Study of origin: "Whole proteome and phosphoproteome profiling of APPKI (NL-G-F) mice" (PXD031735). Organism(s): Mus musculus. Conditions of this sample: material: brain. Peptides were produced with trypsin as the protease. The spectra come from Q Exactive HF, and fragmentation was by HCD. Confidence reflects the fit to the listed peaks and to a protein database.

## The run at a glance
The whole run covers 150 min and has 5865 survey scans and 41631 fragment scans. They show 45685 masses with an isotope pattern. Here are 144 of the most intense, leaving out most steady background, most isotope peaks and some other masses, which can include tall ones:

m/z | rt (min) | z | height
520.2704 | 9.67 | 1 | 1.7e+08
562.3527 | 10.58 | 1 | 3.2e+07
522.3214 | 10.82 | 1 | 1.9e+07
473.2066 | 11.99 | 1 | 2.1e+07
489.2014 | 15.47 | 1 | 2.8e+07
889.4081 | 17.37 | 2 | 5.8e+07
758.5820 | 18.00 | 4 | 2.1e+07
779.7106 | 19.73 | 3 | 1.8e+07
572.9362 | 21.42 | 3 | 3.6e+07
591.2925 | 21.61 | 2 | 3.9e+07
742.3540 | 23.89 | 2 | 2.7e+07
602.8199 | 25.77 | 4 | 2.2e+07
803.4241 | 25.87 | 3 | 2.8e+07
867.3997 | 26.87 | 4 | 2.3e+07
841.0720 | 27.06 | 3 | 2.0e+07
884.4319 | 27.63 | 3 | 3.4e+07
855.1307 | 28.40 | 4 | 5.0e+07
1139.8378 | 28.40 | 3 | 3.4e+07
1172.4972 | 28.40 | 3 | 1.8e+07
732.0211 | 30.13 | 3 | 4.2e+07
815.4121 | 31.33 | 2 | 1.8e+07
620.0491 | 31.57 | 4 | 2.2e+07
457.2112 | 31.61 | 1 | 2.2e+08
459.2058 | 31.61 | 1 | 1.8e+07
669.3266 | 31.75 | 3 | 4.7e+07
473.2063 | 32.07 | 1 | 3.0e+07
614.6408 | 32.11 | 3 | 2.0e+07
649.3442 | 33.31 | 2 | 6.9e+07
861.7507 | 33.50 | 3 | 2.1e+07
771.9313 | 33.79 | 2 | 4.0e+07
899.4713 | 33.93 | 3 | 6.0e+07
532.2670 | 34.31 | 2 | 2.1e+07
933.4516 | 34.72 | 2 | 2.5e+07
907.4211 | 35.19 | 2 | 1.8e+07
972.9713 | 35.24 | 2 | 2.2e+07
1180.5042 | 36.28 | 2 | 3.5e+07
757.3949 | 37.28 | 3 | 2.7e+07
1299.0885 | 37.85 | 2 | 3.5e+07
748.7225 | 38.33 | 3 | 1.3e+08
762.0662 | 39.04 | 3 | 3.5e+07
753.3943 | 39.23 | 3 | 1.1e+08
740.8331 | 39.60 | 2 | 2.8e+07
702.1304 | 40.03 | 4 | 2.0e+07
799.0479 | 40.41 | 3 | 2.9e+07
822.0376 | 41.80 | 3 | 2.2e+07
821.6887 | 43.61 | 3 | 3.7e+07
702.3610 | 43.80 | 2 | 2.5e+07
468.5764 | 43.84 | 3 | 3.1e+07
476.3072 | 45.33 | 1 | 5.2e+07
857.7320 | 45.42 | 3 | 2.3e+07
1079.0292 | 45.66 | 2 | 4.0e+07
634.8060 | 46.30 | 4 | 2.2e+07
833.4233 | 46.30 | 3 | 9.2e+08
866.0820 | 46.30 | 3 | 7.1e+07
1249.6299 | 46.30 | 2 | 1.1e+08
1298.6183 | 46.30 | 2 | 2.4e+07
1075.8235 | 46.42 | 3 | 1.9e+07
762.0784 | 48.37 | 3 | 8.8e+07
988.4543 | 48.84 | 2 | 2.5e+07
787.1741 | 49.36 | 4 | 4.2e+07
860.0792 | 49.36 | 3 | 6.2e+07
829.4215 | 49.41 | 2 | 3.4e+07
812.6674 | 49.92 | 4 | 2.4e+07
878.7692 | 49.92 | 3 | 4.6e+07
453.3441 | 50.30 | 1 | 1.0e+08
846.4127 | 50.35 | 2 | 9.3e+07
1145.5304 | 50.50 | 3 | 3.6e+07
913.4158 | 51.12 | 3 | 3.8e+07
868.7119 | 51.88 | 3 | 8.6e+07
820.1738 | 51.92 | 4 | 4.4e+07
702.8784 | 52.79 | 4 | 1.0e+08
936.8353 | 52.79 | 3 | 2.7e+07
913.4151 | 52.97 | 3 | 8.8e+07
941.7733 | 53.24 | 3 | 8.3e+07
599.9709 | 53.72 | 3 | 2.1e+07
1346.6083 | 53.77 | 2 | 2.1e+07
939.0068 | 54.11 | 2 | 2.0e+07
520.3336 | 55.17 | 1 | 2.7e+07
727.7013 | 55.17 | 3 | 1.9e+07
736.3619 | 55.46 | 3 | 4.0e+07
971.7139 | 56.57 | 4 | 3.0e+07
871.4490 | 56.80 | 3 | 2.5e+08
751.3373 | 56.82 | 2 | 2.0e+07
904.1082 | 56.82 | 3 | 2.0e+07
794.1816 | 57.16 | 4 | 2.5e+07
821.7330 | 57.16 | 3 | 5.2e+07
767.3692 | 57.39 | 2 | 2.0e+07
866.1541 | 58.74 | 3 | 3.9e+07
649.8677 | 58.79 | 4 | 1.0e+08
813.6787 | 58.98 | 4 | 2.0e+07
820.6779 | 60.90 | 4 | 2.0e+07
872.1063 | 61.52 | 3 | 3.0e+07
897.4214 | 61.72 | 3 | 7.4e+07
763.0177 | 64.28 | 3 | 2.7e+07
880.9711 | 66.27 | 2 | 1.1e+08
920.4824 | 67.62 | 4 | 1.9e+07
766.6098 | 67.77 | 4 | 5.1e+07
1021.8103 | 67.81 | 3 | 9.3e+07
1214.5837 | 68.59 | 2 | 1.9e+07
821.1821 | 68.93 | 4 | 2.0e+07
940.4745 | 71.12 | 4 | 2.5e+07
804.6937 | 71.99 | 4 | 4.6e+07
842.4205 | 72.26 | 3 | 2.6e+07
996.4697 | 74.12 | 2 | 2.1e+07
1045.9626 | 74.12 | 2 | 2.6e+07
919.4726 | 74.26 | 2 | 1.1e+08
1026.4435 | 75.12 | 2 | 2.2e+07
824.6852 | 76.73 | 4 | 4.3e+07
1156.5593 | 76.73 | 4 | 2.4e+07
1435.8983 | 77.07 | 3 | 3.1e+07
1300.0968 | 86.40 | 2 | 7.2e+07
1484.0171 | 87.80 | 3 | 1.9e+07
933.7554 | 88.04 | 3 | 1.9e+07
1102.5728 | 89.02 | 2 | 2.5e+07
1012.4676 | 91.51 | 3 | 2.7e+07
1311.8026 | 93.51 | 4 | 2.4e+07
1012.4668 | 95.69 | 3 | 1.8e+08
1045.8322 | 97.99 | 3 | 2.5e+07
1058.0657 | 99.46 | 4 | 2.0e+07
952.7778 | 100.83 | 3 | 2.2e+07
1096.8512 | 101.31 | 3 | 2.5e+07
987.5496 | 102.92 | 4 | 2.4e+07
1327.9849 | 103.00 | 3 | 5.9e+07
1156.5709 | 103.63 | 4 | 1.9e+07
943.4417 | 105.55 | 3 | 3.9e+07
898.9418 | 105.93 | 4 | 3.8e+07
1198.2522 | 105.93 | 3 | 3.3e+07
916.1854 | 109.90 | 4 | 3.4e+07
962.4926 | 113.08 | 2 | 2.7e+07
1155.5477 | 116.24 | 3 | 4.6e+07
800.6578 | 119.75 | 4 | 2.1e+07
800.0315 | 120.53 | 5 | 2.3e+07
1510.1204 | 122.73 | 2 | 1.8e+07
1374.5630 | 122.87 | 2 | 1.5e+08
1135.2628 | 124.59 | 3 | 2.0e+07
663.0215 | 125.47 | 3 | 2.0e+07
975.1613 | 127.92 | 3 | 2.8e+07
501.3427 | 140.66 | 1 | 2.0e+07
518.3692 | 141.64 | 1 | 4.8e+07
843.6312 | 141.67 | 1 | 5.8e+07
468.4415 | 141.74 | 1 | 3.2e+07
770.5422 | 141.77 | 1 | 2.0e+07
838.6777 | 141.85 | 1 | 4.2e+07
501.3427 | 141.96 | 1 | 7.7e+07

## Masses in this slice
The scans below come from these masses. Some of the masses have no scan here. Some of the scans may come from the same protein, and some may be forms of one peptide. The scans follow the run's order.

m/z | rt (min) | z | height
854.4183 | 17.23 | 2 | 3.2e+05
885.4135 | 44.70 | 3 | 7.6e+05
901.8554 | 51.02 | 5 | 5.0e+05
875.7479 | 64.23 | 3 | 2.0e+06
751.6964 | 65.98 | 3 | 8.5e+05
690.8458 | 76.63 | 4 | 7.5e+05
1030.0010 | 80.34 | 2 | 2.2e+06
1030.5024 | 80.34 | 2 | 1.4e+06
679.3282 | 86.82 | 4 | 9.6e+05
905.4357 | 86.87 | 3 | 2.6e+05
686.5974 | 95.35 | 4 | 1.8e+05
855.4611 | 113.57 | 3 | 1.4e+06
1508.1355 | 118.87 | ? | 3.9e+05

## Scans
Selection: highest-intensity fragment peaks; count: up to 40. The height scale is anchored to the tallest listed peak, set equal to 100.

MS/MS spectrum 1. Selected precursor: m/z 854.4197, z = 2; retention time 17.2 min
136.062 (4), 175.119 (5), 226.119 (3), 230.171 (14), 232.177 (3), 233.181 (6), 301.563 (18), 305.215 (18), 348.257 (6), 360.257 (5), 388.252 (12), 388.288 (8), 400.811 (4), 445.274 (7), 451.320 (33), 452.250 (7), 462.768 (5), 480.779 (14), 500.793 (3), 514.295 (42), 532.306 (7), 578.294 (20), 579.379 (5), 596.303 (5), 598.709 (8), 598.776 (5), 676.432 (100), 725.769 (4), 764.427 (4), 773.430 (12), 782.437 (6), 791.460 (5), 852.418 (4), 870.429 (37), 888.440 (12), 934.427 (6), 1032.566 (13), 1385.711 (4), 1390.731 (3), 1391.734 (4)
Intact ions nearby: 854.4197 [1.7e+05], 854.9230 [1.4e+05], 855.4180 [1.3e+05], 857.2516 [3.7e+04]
Candidate peptides:
* [TMTpro]-M[Oxidation]GS[Phospho]PGSDPQK[TMTpro]	98%
Source protein: NHS-like protein 3 (Nhsl3, A2A7S8)
What each peak is:
136.062 4 none
175.119 5 none
226.119 3 none
230.171 14 none
232.177 3 none
233.181 6 none
301.563 18 none
305.215 18 whole tag
348.257 6 none
360.257 5 none
388.252 12 none
388.288 8 none
400.811 4 none
445.274 7 b2-CH4SO
451.320 33 y1
452.250 7 b1
462.768 5 none
480.779 14 none
500.793 3 none
514.295 42 none
532.306 7 none
578.294 20 b3-H3PO4
579.379 5 y2
596.303 5 none
598.709 8 none
598.776 5 none
676.432 100 y3
725.769 4 none
764.427 4 none
773.430 12 none
782.437 6 none
791.460 5 y4
852.418 4 none
870.429 37 none
888.440 12 none
934.427 6 b7-H3PO4
1032.566 13 y7
1385.711 4 none
1390.731 3 none
1391.734 4 none

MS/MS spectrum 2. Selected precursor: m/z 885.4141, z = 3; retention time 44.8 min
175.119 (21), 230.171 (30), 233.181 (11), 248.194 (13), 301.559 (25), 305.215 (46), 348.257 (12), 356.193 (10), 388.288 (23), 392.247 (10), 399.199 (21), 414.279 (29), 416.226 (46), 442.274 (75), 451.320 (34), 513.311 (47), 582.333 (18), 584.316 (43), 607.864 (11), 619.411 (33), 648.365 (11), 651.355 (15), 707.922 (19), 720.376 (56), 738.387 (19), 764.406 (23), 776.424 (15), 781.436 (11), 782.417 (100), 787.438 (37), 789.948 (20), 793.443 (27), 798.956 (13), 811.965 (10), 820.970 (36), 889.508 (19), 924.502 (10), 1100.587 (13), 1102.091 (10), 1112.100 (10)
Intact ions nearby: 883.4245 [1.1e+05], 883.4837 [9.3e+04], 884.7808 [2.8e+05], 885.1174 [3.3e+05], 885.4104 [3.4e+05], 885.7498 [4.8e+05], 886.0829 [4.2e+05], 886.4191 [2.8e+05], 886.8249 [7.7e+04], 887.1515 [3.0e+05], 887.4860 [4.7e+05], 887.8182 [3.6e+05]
Candidate peptides:
* [TMTpro]-HAS[Phospho]S[Phospho]S[Phospho]PESLK[TMTpro]PTPAPGSR	80%
* [TMTpro]-HASS[Phospho]S[Phospho]PES[Phospho]LK[TMTpro]PTPAPGSR	5%
The doubt is over which residue is modified.
Source protein: Serine/arginine repetitive matrix protein 2 (Srrm2, Q8BTI8)
What each peak is under the best match:
175.119 21 y1
230.171 30 none
233.181 11 none
248.194 13 none
301.559 25 none
305.215 46 whole tag
348.257 12 none
356.193 10 none
388.288 23 none
392.247 10 none
399.199 21 y4-NH3
414.279 29 a1
416.226 46 y4
442.274 75 b1
451.320 34 none
513.311 47 b2
582.333 18 b3-H3PO4
584.316 43 y6
607.864 11 y9 2+
619.411 33 none
648.365 11 none
651.355 15 none
707.922 19 y11 2+
720.376 56 none
738.387 19 none
764.406 23 y8-H2O
776.424 15 none
781.436 11 none
782.417 100 y8
787.438 37 none
789.948 20 none
793.443 27 none
798.956 13 none
811.965 10 y13-H2O 2+
820.970 36 y13 2+
889.508 19 none
924.502 10 none
1100.587 13 none
1102.091 10 none
1112.100 10 none

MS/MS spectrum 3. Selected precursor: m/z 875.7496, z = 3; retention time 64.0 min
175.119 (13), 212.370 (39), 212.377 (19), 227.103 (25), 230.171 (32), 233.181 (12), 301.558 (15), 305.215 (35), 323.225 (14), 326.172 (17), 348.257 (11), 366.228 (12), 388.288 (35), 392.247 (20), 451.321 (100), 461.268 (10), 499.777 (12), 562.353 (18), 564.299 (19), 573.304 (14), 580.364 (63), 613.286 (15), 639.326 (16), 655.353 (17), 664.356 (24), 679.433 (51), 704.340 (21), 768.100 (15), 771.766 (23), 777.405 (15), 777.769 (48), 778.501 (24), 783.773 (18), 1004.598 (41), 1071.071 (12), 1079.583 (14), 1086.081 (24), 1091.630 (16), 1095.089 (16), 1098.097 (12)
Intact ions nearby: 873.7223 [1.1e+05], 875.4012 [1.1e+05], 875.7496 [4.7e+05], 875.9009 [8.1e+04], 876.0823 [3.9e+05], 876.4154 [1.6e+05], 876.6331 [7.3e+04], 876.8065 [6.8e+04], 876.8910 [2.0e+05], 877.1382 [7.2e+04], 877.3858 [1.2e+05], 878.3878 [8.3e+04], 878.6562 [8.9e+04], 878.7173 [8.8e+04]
Candidate peptides:
* [TMTpro]-SS[Phospho]RRSSS[Phospho]ELS[Phospho]PEVVEK[TMTpro]	10%
* [TMTpro]-SS[Phospho]RRS[Phospho]SSELS[Phospho]PEVVEK[TMTpro]	10%
* [TMTpro]-SSRRSS[Phospho]S[Phospho]ELS[Phospho]PEVVEK[TMTpro]	5%
* [TMTpro]-SS[Phospho]RRSS[Phospho]SELS[Phospho]PEVVEK[TMTpro]	5%
* something else	70%
The doubt is over which residue is modified.
Source protein: Serine/arginine repetitive matrix protein 2 (Srrm2, Q8BTI8), if the peptide is right
What each peak is under the best match:
175.119 13 none
212.370 39 none
212.377 19 none
227.103 25 none
230.171 32 none
233.181 12 none
301.558 15 none
305.215 35 whole tag
323.225 14 none
326.172 17 internal PEV
348.257 11 none
366.228 12 none
388.288 35 none
392.247 20 b1
451.321 100 y1
461.268 10 b2-H3PO4
499.777 12 none
562.353 18 y2-H2O
564.299 19 none
573.304 14 none
580.364 63 y2
613.286 15 none
639.326 16 none
655.353 17 none
664.356 24 none
679.433 51 y3
704.340 21 none
768.100 15 none
771.766 23 none
777.405 15 none
777.769 48 none
778.501 24 y4
783.773 18 none
1004.598 41 y6
1071.071 12 none
1079.583 14 none
1086.081 24 none
1091.630 16 none
1095.089 16 none
1098.097 12 none

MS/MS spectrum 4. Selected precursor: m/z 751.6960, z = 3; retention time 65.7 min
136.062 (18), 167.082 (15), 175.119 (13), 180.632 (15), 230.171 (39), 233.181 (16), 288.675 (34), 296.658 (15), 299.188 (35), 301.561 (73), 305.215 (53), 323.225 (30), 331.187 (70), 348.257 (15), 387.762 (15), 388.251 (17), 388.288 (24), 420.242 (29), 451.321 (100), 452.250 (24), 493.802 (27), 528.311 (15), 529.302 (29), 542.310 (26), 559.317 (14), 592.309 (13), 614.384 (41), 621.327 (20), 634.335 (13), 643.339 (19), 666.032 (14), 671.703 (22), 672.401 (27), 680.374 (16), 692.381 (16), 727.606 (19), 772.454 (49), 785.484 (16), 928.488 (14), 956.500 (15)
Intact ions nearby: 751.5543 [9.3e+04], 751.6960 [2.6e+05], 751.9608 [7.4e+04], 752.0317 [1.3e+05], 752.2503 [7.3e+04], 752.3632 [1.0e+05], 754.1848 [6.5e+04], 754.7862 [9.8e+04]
Candidate peptides:
* [TMTpro]-DRLITT[Phospho]DS[Phospho]DGTYK[TMTpro]	50%
* [TMTpro]-DRLIT[Phospho]TDS[Phospho]DGTYK[TMTpro]	45%
The doubt is over which residue is modified.
Source protein: UPF0606 protein KIAA1549 (Kiaa1549, Q68FD9)
What each peak is under the best match:
136.062 18 none
167.082 15 none
175.119 13 none
180.632 15 none
230.171 39 none
233.181 16 none
288.675 34 b2 2+
296.658 15 none
299.188 35 none
301.561 73 none
305.215 53 whole tag
323.225 30 none
331.187 70 none
348.257 15 none
387.762 15 none
388.251 17 none
388.288 24 none
420.242 29 b1
451.321 100 y1
452.250 24 none
493.802 27 b6-H3PO4 2+
528.311 15 none
529.302 29 none
542.310 26 none
559.317 14 b2-NH3
592.309 13 none
614.384 41 y2
621.327 20 none
634.335 13 none
643.339 19 none
666.032 14 none
671.703 22 none
672.401 27 b3-NH3
680.374 16 none
692.381 16 none
727.606 19 none
772.454 49 y4
785.484 16 b4-NH3
928.488 14 none
956.500 15 y6-H3PO4

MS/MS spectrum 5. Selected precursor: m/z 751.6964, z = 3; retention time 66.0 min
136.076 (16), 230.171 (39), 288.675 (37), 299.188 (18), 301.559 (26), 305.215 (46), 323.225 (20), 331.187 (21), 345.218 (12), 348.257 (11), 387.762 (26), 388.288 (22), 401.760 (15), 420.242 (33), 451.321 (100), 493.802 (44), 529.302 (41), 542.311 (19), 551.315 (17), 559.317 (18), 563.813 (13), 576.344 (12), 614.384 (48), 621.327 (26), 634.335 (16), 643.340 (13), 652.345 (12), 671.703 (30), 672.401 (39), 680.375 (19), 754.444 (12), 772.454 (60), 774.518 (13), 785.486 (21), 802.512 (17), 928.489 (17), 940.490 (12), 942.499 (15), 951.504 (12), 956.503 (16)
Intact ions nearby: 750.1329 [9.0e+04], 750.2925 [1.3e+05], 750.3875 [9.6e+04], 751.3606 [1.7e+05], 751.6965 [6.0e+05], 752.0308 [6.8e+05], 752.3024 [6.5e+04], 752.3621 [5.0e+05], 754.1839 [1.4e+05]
Candidate peptides:
* [TMTpro]-DRLITT[Phospho]DSDGT[Phospho]YK[TMTpro]	50%
* [TMTpro]-DRLITT[Phospho]DS[Phospho]DGTYK[TMTpro]	25%
* [TMTpro]-DRLIT[Phospho]TDSDGT[Phospho]YK[TMTpro]	15%
* [TMTpro]-DRLIT[Phospho]TDS[Phospho]DGTYK[TMTpro]	10%
The doubt is over which residue is modified.
Source protein: UPF0606 protein KIAA1549 (Kiaa1549, Q68FD9)
What each peak is under the best match:
136.076 16 imm(Y)
230.171 39 none
288.675 37 b2 2+
299.188 18 none
301.559 26 none
305.215 46 whole tag
323.225 20 none
331.187 21 none
345.218 12 b3 2+
348.257 11 none
387.762 26 none
388.288 22 none
401.760 15 b4 2+
420.242 33 b1
451.321 100 y1
493.802 44 b6-H3PO4 2+
529.302 41 none
542.311 19 none
551.315 17 b7-H3PO4 2+
559.317 18 b2-NH3
563.813 13 none
576.344 12 b2
614.384 48 y2
621.327 26 none
634.335 16 none
643.340 13 none
652.345 12 b9-H3PO4 2+
671.703 30 none
672.401 39 b3-NH3
680.375 19 none
754.444 12 y4-H3PO4
772.454 60 none
774.518 13 a4
785.486 21 b4-NH3
802.512 17 b4
928.489 17 none
940.490 12 none
942.499 15 none
951.504 12 none
956.503 16 y6-H3PO4

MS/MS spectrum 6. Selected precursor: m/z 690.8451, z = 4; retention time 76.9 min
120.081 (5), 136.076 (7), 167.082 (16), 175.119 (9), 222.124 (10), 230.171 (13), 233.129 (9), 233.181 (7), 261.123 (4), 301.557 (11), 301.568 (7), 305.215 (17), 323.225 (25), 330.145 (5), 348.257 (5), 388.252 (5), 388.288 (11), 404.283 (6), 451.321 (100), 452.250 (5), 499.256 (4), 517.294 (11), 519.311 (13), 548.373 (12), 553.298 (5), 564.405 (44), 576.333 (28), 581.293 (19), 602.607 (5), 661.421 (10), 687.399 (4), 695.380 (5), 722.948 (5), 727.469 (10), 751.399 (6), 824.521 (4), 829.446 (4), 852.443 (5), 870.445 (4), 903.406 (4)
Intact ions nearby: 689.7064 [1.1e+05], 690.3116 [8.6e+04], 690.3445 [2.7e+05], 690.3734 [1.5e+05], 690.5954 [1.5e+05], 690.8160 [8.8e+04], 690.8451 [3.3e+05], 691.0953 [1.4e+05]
Candidate peptides:
* [TMTpro]-M[Oxidation]ELGTPLRHS[Phospho]GSTS[Phospho]PYLK[TMTpro] at M+2	20%
* [TMTpro]-M[Oxidation]ELGTPLRHSGS[Phospho]TS[Phospho]PYLK[TMTpro] at M+2	20%
* [TMTpro]-M[Oxidation]ELGTPLRHSGST[Phospho]S[Phospho]PYLK[TMTpro] at M+2	15%
* [TMTpro]-M[Oxidation]ELGTPLRHS[Phospho]GS[Phospho]TSPYLK[TMTpro] at M+2	5%
* something else	40%
The doubt is over which residue is modified.
Source protein: Serine/arginine repetitive matrix protein 2 (Srrm2, Q8BTI8), if the peptide is right
What each peak is under the best match:
120.081 5 none
136.076 7 imm(Y)
167.082 16 none
175.119 9 none
222.124 10 none
230.171 13 none
233.129 9 internal PY-CO
233.181 7 none
261.123 4 internal PY
301.557 11 none
301.568 7 none
305.215 17 whole tag
323.225 25 none
330.145 5 none
348.257 5 none
388.252 5 none
388.288 11 none
404.283 6 none
451.321 100 y1
452.250 5 b1
499.256 4 none
517.294 11 b2-CH4SO
519.311 13 none
548.373 12 none
553.298 5 a2
564.405 44 y2
576.333 28 none
581.293 19 b2
602.607 5 none
661.421 10 none
687.399 4 b4-CH4SO
695.380 5 none
722.948 5 none
727.469 10 y3
751.399 6 b4
824.521 4 y4
829.446 4 none
852.443 5 b5
870.445 4 none
903.406 4 none

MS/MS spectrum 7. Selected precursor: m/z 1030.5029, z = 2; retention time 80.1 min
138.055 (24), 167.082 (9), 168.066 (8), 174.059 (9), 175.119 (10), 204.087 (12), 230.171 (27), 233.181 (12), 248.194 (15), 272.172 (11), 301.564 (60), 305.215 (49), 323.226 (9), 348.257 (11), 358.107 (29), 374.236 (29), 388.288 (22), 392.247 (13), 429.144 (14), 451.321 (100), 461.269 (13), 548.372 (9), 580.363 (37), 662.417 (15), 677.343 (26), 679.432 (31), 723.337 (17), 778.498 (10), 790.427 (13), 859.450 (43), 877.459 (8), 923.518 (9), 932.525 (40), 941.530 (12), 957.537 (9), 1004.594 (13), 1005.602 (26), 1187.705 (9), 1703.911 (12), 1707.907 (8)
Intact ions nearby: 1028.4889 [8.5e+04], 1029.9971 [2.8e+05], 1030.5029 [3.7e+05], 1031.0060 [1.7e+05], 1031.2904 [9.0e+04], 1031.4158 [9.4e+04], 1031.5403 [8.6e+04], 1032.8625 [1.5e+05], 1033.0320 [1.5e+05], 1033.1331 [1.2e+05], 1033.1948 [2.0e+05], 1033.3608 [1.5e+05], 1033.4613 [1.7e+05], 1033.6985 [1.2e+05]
Candidate peptides:
* [TMTpro]-SS[Phospho]SELS[Phospho]PEVVEK[TMTpro] at M+1	60%
* [TMTpro]-SSS[Phospho]ELS[Phospho]PEVVEK[TMTpro] at M+1	35%
* [TMTpro]-S[Phospho]SSELS[Phospho]PEVVEK[TMTpro] at M+1	5%
The doubt is over which residue is modified.
Source protein: Serine/arginine repetitive matrix protein 2 (Srrm2, Q8BTI8)
What each peak is under the best match:
138.055 24 none
167.082 9 none
168.066 8 none
174.059 9 none
175.119 10 none
204.087 12 none
230.171 27 none
233.181 12 none
248.194 15 none
272.172 11 none
301.564 60 none
305.215 49 whole tag
323.226 9 none
348.257 11 none
358.107 29 none
374.236 29 none
388.288 22 none
392.247 13 b1
429.144 14 none
451.321 100 y1
461.269 13 b2-H3PO4
548.372 9 none
580.363 37 y2
662.417 15 none
677.343 26 b4-H3PO4
679.432 31 y3
723.337 17 none
778.498 10 y4
790.427 13 b5-H3PO4
859.450 43 none
877.459 8 none
923.518 9 none
932.525 40 none
941.530 12 none
957.537 9 none
1004.594 13 y6
1005.602 26 y6 isotope
1187.705 9 none
1703.911 12 none
1707.907 8 none

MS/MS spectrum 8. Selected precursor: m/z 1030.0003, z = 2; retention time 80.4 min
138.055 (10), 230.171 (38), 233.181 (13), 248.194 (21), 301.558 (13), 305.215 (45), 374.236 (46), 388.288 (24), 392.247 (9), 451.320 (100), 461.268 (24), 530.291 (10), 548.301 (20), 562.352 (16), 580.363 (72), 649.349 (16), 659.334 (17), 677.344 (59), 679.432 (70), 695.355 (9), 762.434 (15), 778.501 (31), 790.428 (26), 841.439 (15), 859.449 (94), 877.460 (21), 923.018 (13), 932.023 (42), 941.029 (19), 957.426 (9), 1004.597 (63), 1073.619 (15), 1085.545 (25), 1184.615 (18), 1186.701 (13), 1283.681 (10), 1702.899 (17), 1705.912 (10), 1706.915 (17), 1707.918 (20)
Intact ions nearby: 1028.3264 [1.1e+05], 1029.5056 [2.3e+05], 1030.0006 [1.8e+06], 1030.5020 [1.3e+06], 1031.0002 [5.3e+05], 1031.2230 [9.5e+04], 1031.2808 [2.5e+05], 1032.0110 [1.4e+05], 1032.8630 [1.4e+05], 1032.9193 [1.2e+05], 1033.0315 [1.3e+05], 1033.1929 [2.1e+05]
Candidate peptides:
* [TMTpro]-SS[Phospho]SELS[Phospho]PEVVEK[TMTpro]	45%
* [TMTpro]-SSS[Phospho]ELS[Phospho]PEVVEK[TMTpro]	40%
* [TMTpro]-S[Phospho]SSELS[Phospho]PEVVEK[TMTpro]	10%
The doubt is over which residue is modified.
Source protein: Serine/arginine repetitive matrix protein 2 (Srrm2, Q8BTI8)
What each peak is under the best match:
138.055 10 none
230.171 38 none
233.181 13 none
248.194 21 none
301.558 13 none
305.215 45 whole tag
374.236 46 none
388.288 24 none
392.247 9 b1
451.320 100 y1
461.268 24 b2-H3PO4
530.291 10 none
548.301 20 b3-H3PO4
562.352 16 y2-H2O
580.363 72 y2
649.349 16 none
659.334 17 none
677.344 59 b4-H3PO4
679.432 70 y3
695.355 9 none
762.434 15 none
778.501 31 y4
790.428 26 b5-H3PO4
841.439 15 none
859.449 94 none
877.460 21 none
923.018 13 none
932.023 42 none
941.029 19 none
957.426 9 b6-H3PO4
1004.597 63 y6
1073.619 15 y7-H3PO4
1085.545 25 none
1184.615 18 none
1186.701 13 y8-H3PO4
1283.681 10 none
1702.899 17 none
1705.912 10 none
1706.915 17 none
1707.918 20 none

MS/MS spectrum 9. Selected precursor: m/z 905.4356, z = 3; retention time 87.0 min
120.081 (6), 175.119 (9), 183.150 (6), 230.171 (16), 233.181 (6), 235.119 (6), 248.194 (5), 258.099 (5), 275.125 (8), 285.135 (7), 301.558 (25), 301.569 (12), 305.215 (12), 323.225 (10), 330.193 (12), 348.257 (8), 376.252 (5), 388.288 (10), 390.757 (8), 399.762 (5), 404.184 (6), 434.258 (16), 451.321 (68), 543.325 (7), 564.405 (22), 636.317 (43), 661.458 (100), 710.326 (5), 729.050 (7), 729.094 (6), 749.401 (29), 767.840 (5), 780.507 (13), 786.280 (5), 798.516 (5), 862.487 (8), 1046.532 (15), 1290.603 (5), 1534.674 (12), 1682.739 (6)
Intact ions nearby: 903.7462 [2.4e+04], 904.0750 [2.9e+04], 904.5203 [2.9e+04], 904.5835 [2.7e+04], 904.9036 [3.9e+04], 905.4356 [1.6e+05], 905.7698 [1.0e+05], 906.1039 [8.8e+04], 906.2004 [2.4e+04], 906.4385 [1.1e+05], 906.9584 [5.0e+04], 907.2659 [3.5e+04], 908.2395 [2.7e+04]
Candidate peptides:
* [TMTpro]-ESDILS[Phospho]DEDEDFHHPLK[TMTpro]	99%
Source protein: Rho guanine nucleotide exchange factor TIAM2 (Tiam2, Q6ZPF3)
What each peak is:
120.081 6 imm(F)
175.119 9 none
183.150 6 none
230.171 16 none
233.181 6 none
235.119 6 internal HP
248.194 5 none
258.099 5 none
275.125 8 internal HH
285.135 7 internal FH
301.558 25 none
301.569 12 none
305.215 12 whole tag
323.225 10 none
330.193 12 none
348.257 8 none
376.252 5 none
388.288 10 none
390.757 8 none
399.762 5 y4 2+
404.184 6 none
434.258 16 b1
451.321 68 y1
543.325 7 none
564.405 22 y2
636.317 43 b3
661.458 100 y3
710.326 5 none
729.050 7 none
729.094 6 none
749.401 29 b4
767.840 5 none
780.507 13 y4-H2O
786.280 5 none
798.516 5 y4
862.487 8 b5
1046.532 15 b7-H3PO4
1290.603 5 b9-H3PO4
1534.674 12 b11-H3PO4
1682.739 6 none

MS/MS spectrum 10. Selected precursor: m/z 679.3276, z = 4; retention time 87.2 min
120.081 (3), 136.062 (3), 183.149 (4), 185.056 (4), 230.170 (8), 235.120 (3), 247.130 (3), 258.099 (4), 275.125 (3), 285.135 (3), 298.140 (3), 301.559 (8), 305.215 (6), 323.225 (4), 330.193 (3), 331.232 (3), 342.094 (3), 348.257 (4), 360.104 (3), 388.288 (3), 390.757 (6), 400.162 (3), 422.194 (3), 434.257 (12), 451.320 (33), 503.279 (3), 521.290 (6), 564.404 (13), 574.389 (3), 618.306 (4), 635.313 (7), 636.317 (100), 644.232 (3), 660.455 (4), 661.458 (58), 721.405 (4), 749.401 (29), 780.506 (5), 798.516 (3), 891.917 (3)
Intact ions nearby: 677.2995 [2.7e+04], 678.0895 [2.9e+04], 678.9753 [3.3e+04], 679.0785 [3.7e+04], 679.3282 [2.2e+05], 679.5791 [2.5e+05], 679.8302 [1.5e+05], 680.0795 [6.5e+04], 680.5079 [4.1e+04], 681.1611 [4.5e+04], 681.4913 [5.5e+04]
The same neutral mass as scan 9, in a different charge state and at about the same time. The peaks in common include that scan's b1, b3, b4, y1, y2, y3 and y4.
Candidate peptides:
* [TMTpro]-ESDILS[Phospho]DEDEDFHHPLK[TMTpro]	99%
Source protein: Rho guanine nucleotide exchange factor TIAM2 (Tiam2, Q6ZPF3)
What each peak is:
120.081 3 imm(F)
136.062 3 none
183.149 4 none
185.056 4 none
230.170 8 none
235.120 3 internal HP
247.130 3 internal HH-CO
258.099 4 none
275.125 3 internal HH
285.135 3 internal FH
298.140 3 none
301.559 8 none
305.215 6 whole tag
323.225 4 none
330.193 3 none
331.232 3 y3 2+
342.094 3 internal DED-H2O
348.257 4 none
360.104 3 internal DED
388.288 3 none
390.757 6 none
400.162 3 internal DFH
422.194 3 internal FHH
434.257 12 b1
451.320 33 y1
503.279 3 b2-H2O
521.290 6 b2
564.404 13 y2
574.389 3 none
618.306 4 b3-H2O
635.313 7 none
636.317 100 b3
644.232 3 none
660.455 4 none
661.458 58 y3
721.405 4 a4
749.401 29 b4
780.506 5 y4-H2O
798.516 3 y4
891.917 3 none

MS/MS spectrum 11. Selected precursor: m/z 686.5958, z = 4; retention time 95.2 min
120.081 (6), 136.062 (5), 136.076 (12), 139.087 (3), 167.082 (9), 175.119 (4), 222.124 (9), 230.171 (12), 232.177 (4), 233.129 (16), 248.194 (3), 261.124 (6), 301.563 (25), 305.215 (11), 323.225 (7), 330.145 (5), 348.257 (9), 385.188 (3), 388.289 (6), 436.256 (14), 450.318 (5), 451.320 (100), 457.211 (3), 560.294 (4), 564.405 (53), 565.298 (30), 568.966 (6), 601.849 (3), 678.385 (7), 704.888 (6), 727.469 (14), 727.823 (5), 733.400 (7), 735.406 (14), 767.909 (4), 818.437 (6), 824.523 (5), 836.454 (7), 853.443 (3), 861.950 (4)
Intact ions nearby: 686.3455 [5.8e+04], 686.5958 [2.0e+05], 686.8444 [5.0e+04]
Candidate peptides:
* [TMTpro]-MELGTPLRHS[Phospho]GSTS[Phospho]PYLK[TMTpro] at M+1	65%
* [TMTpro]-MELGTPLRHS[Phospho]GS[Phospho]TSPYLK[TMTpro] at M+1	15%
* [TMTpro]-MELGTPLRHS[Phospho]GST[Phospho]SPYLK[TMTpro] at M+1	10%
The doubt is over which residue is modified.
Source protein: Serine/arginine repetitive matrix protein 2 (Srrm2, Q8BTI8)
What each peak is under the best match:
120.081 6 none
136.062 5 none
136.076 12 imm(Y)
139.087 3 none
167.082 9 none
175.119 4 none
222.124 9 none
230.171 12 none
232.177 4 none
233.129 16 internal PY-CO
248.194 3 none
261.124 6 internal PY
301.563 25 none
305.215 11 whole tag
323.225 7 none
330.145 5 none
348.257 9 none
385.188 3 none
388.289 6 none
436.256 14 b1
450.318 5 none
451.320 100 y1
457.211 3 none
560.294 4 none
564.405 53 y2
565.298 30 b2
568.966 6 none
601.849 3 b8 2+
678.385 7 b3
704.888 6 b10-H3PO4 2+
727.469 14 y3
727.823 5 none
733.400 7 b11-H3PO4 2+
735.406 14 b4
767.909 4 none
818.437 6 b5-H2O
824.523 5 y4
836.454 7 b5
853.443 3 none
861.950 4 none

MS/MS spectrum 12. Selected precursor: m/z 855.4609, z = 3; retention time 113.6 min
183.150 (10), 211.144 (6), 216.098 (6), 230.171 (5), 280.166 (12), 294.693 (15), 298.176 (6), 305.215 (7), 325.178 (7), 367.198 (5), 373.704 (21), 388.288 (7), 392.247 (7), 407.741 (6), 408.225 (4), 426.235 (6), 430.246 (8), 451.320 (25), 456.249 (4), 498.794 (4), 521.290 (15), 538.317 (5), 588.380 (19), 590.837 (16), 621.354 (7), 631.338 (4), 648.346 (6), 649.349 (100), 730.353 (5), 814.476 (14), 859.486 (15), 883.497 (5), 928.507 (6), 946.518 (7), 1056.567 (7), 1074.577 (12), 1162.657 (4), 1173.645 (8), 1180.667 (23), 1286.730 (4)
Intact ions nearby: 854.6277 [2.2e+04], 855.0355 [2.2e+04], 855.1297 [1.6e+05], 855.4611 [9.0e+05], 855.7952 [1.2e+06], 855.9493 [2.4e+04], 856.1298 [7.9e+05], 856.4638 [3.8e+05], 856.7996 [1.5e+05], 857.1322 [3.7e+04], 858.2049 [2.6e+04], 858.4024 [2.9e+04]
Candidate peptides:
* [TMTpro]-SEQPLSQVLPSLS[Phospho]PEHK[TMTpro]	95%
Source protein: Serine/arginine repetitive matrix protein 2 (Srrm2, Q8BTI8)
What each peak is:
183.150 10 internal PL-CO
211.144 6 internal PL
216.098 6 internal SQ
230.171 5 none
280.166 12 internal PLS-H2O
294.693 15 y2 2+
298.176 6 internal PLS
305.215 7 whole tag
325.178 7 none
367.198 5 none
373.704 21 none
388.288 7 none
392.247 7 b1
407.741 6 y4 2+
408.225 4 none
426.235 6 internal QPLS
430.246 8 none
451.320 25 y1
456.249 4 none
498.794 4 y6-H3PO4 2+
521.290 15 b2
538.317 5 none
588.380 19 y2
590.837 16 y8-H3PO4 2+
621.354 7 a3
631.338 4 b3-H2O
648.346 6 none
649.349 100 b3
730.353 5 none
814.476 14 y4
859.486 15 b5
883.497 5 y5-H3PO4
928.507 6 b6-H2O
946.518 7 b6
1056.567 7 b7-H2O
1074.577 12 b7
1162.657 4 none
1173.645 8 b8
1180.667 23 y8-H3PO4
1286.730 4 b9

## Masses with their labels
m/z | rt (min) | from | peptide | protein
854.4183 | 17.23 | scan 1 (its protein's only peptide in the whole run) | [TMTpro]-M[Oxidation]GS[Phospho]PGSDPQK[TMTpro] | Nhsl3 (rests on one peptide)
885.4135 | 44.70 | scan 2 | [TMTpro]-HAS[Phospho]S[Phospho]S[Phospho]PESLK[TMTpro]PTPAPGSR (site uncertain) | Srrm2
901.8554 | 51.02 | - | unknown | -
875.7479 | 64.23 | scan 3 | [TMTpro]-SS[Phospho]RRSSS[Phospho]ELS[Phospho]PEVVEK[TMTpro] (only a guess) | Srrm2, if the peptide is right
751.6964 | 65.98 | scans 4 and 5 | [TMTpro]-DRLITT[Phospho]DS[Phospho]DGTYK[TMTpro] (site uncertain) | Kiaa1549
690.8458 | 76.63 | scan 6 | [TMTpro]-M[Oxidation]ELGTPLRHS[Phospho]GSTS[Phospho]PYLK[TMTpro] at M+2 (only a guess) | Srrm2, if the peptide is right
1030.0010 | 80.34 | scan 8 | [TMTpro]-SS[Phospho]SELS[Phospho]PEVVEK[TMTpro] (site uncertain) | Srrm2
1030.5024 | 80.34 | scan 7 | [TMTpro]-SS[Phospho]SELS[Phospho]PEVVEK[TMTpro] at M+1 (site uncertain) | Srrm2
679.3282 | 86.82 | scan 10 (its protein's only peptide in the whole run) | [TMTpro]-ESDILS[Phospho]DEDEDFHHPLK[TMTpro] | Tiam2 (rests on one peptide)
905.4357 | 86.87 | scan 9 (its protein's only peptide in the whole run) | [TMTpro]-ESDILS[Phospho]DEDEDFHHPLK[TMTpro] | Tiam2 (rests on one peptide)
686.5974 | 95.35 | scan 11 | [TMTpro]-MELGTPLRHS[Phospho]GSTS[Phospho]PYLK[TMTpro] at M+1 (site uncertain) | Srrm2
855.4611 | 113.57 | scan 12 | [TMTpro]-SEQPLSQVLPSLS[Phospho]PEHK[TMTpro] | Srrm2
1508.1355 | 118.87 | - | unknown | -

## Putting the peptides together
- Scans 2, 7, 8, 11 and 12: 4 peptides of Serine/arginine repetitive matrix protein 2 (Srrm2, Q8BTI8). These scans cover residues 431-448, 951-968, 1204-1220 and 1338-1349 of its 2703 residues. Scans 3 and 6 may belong here too.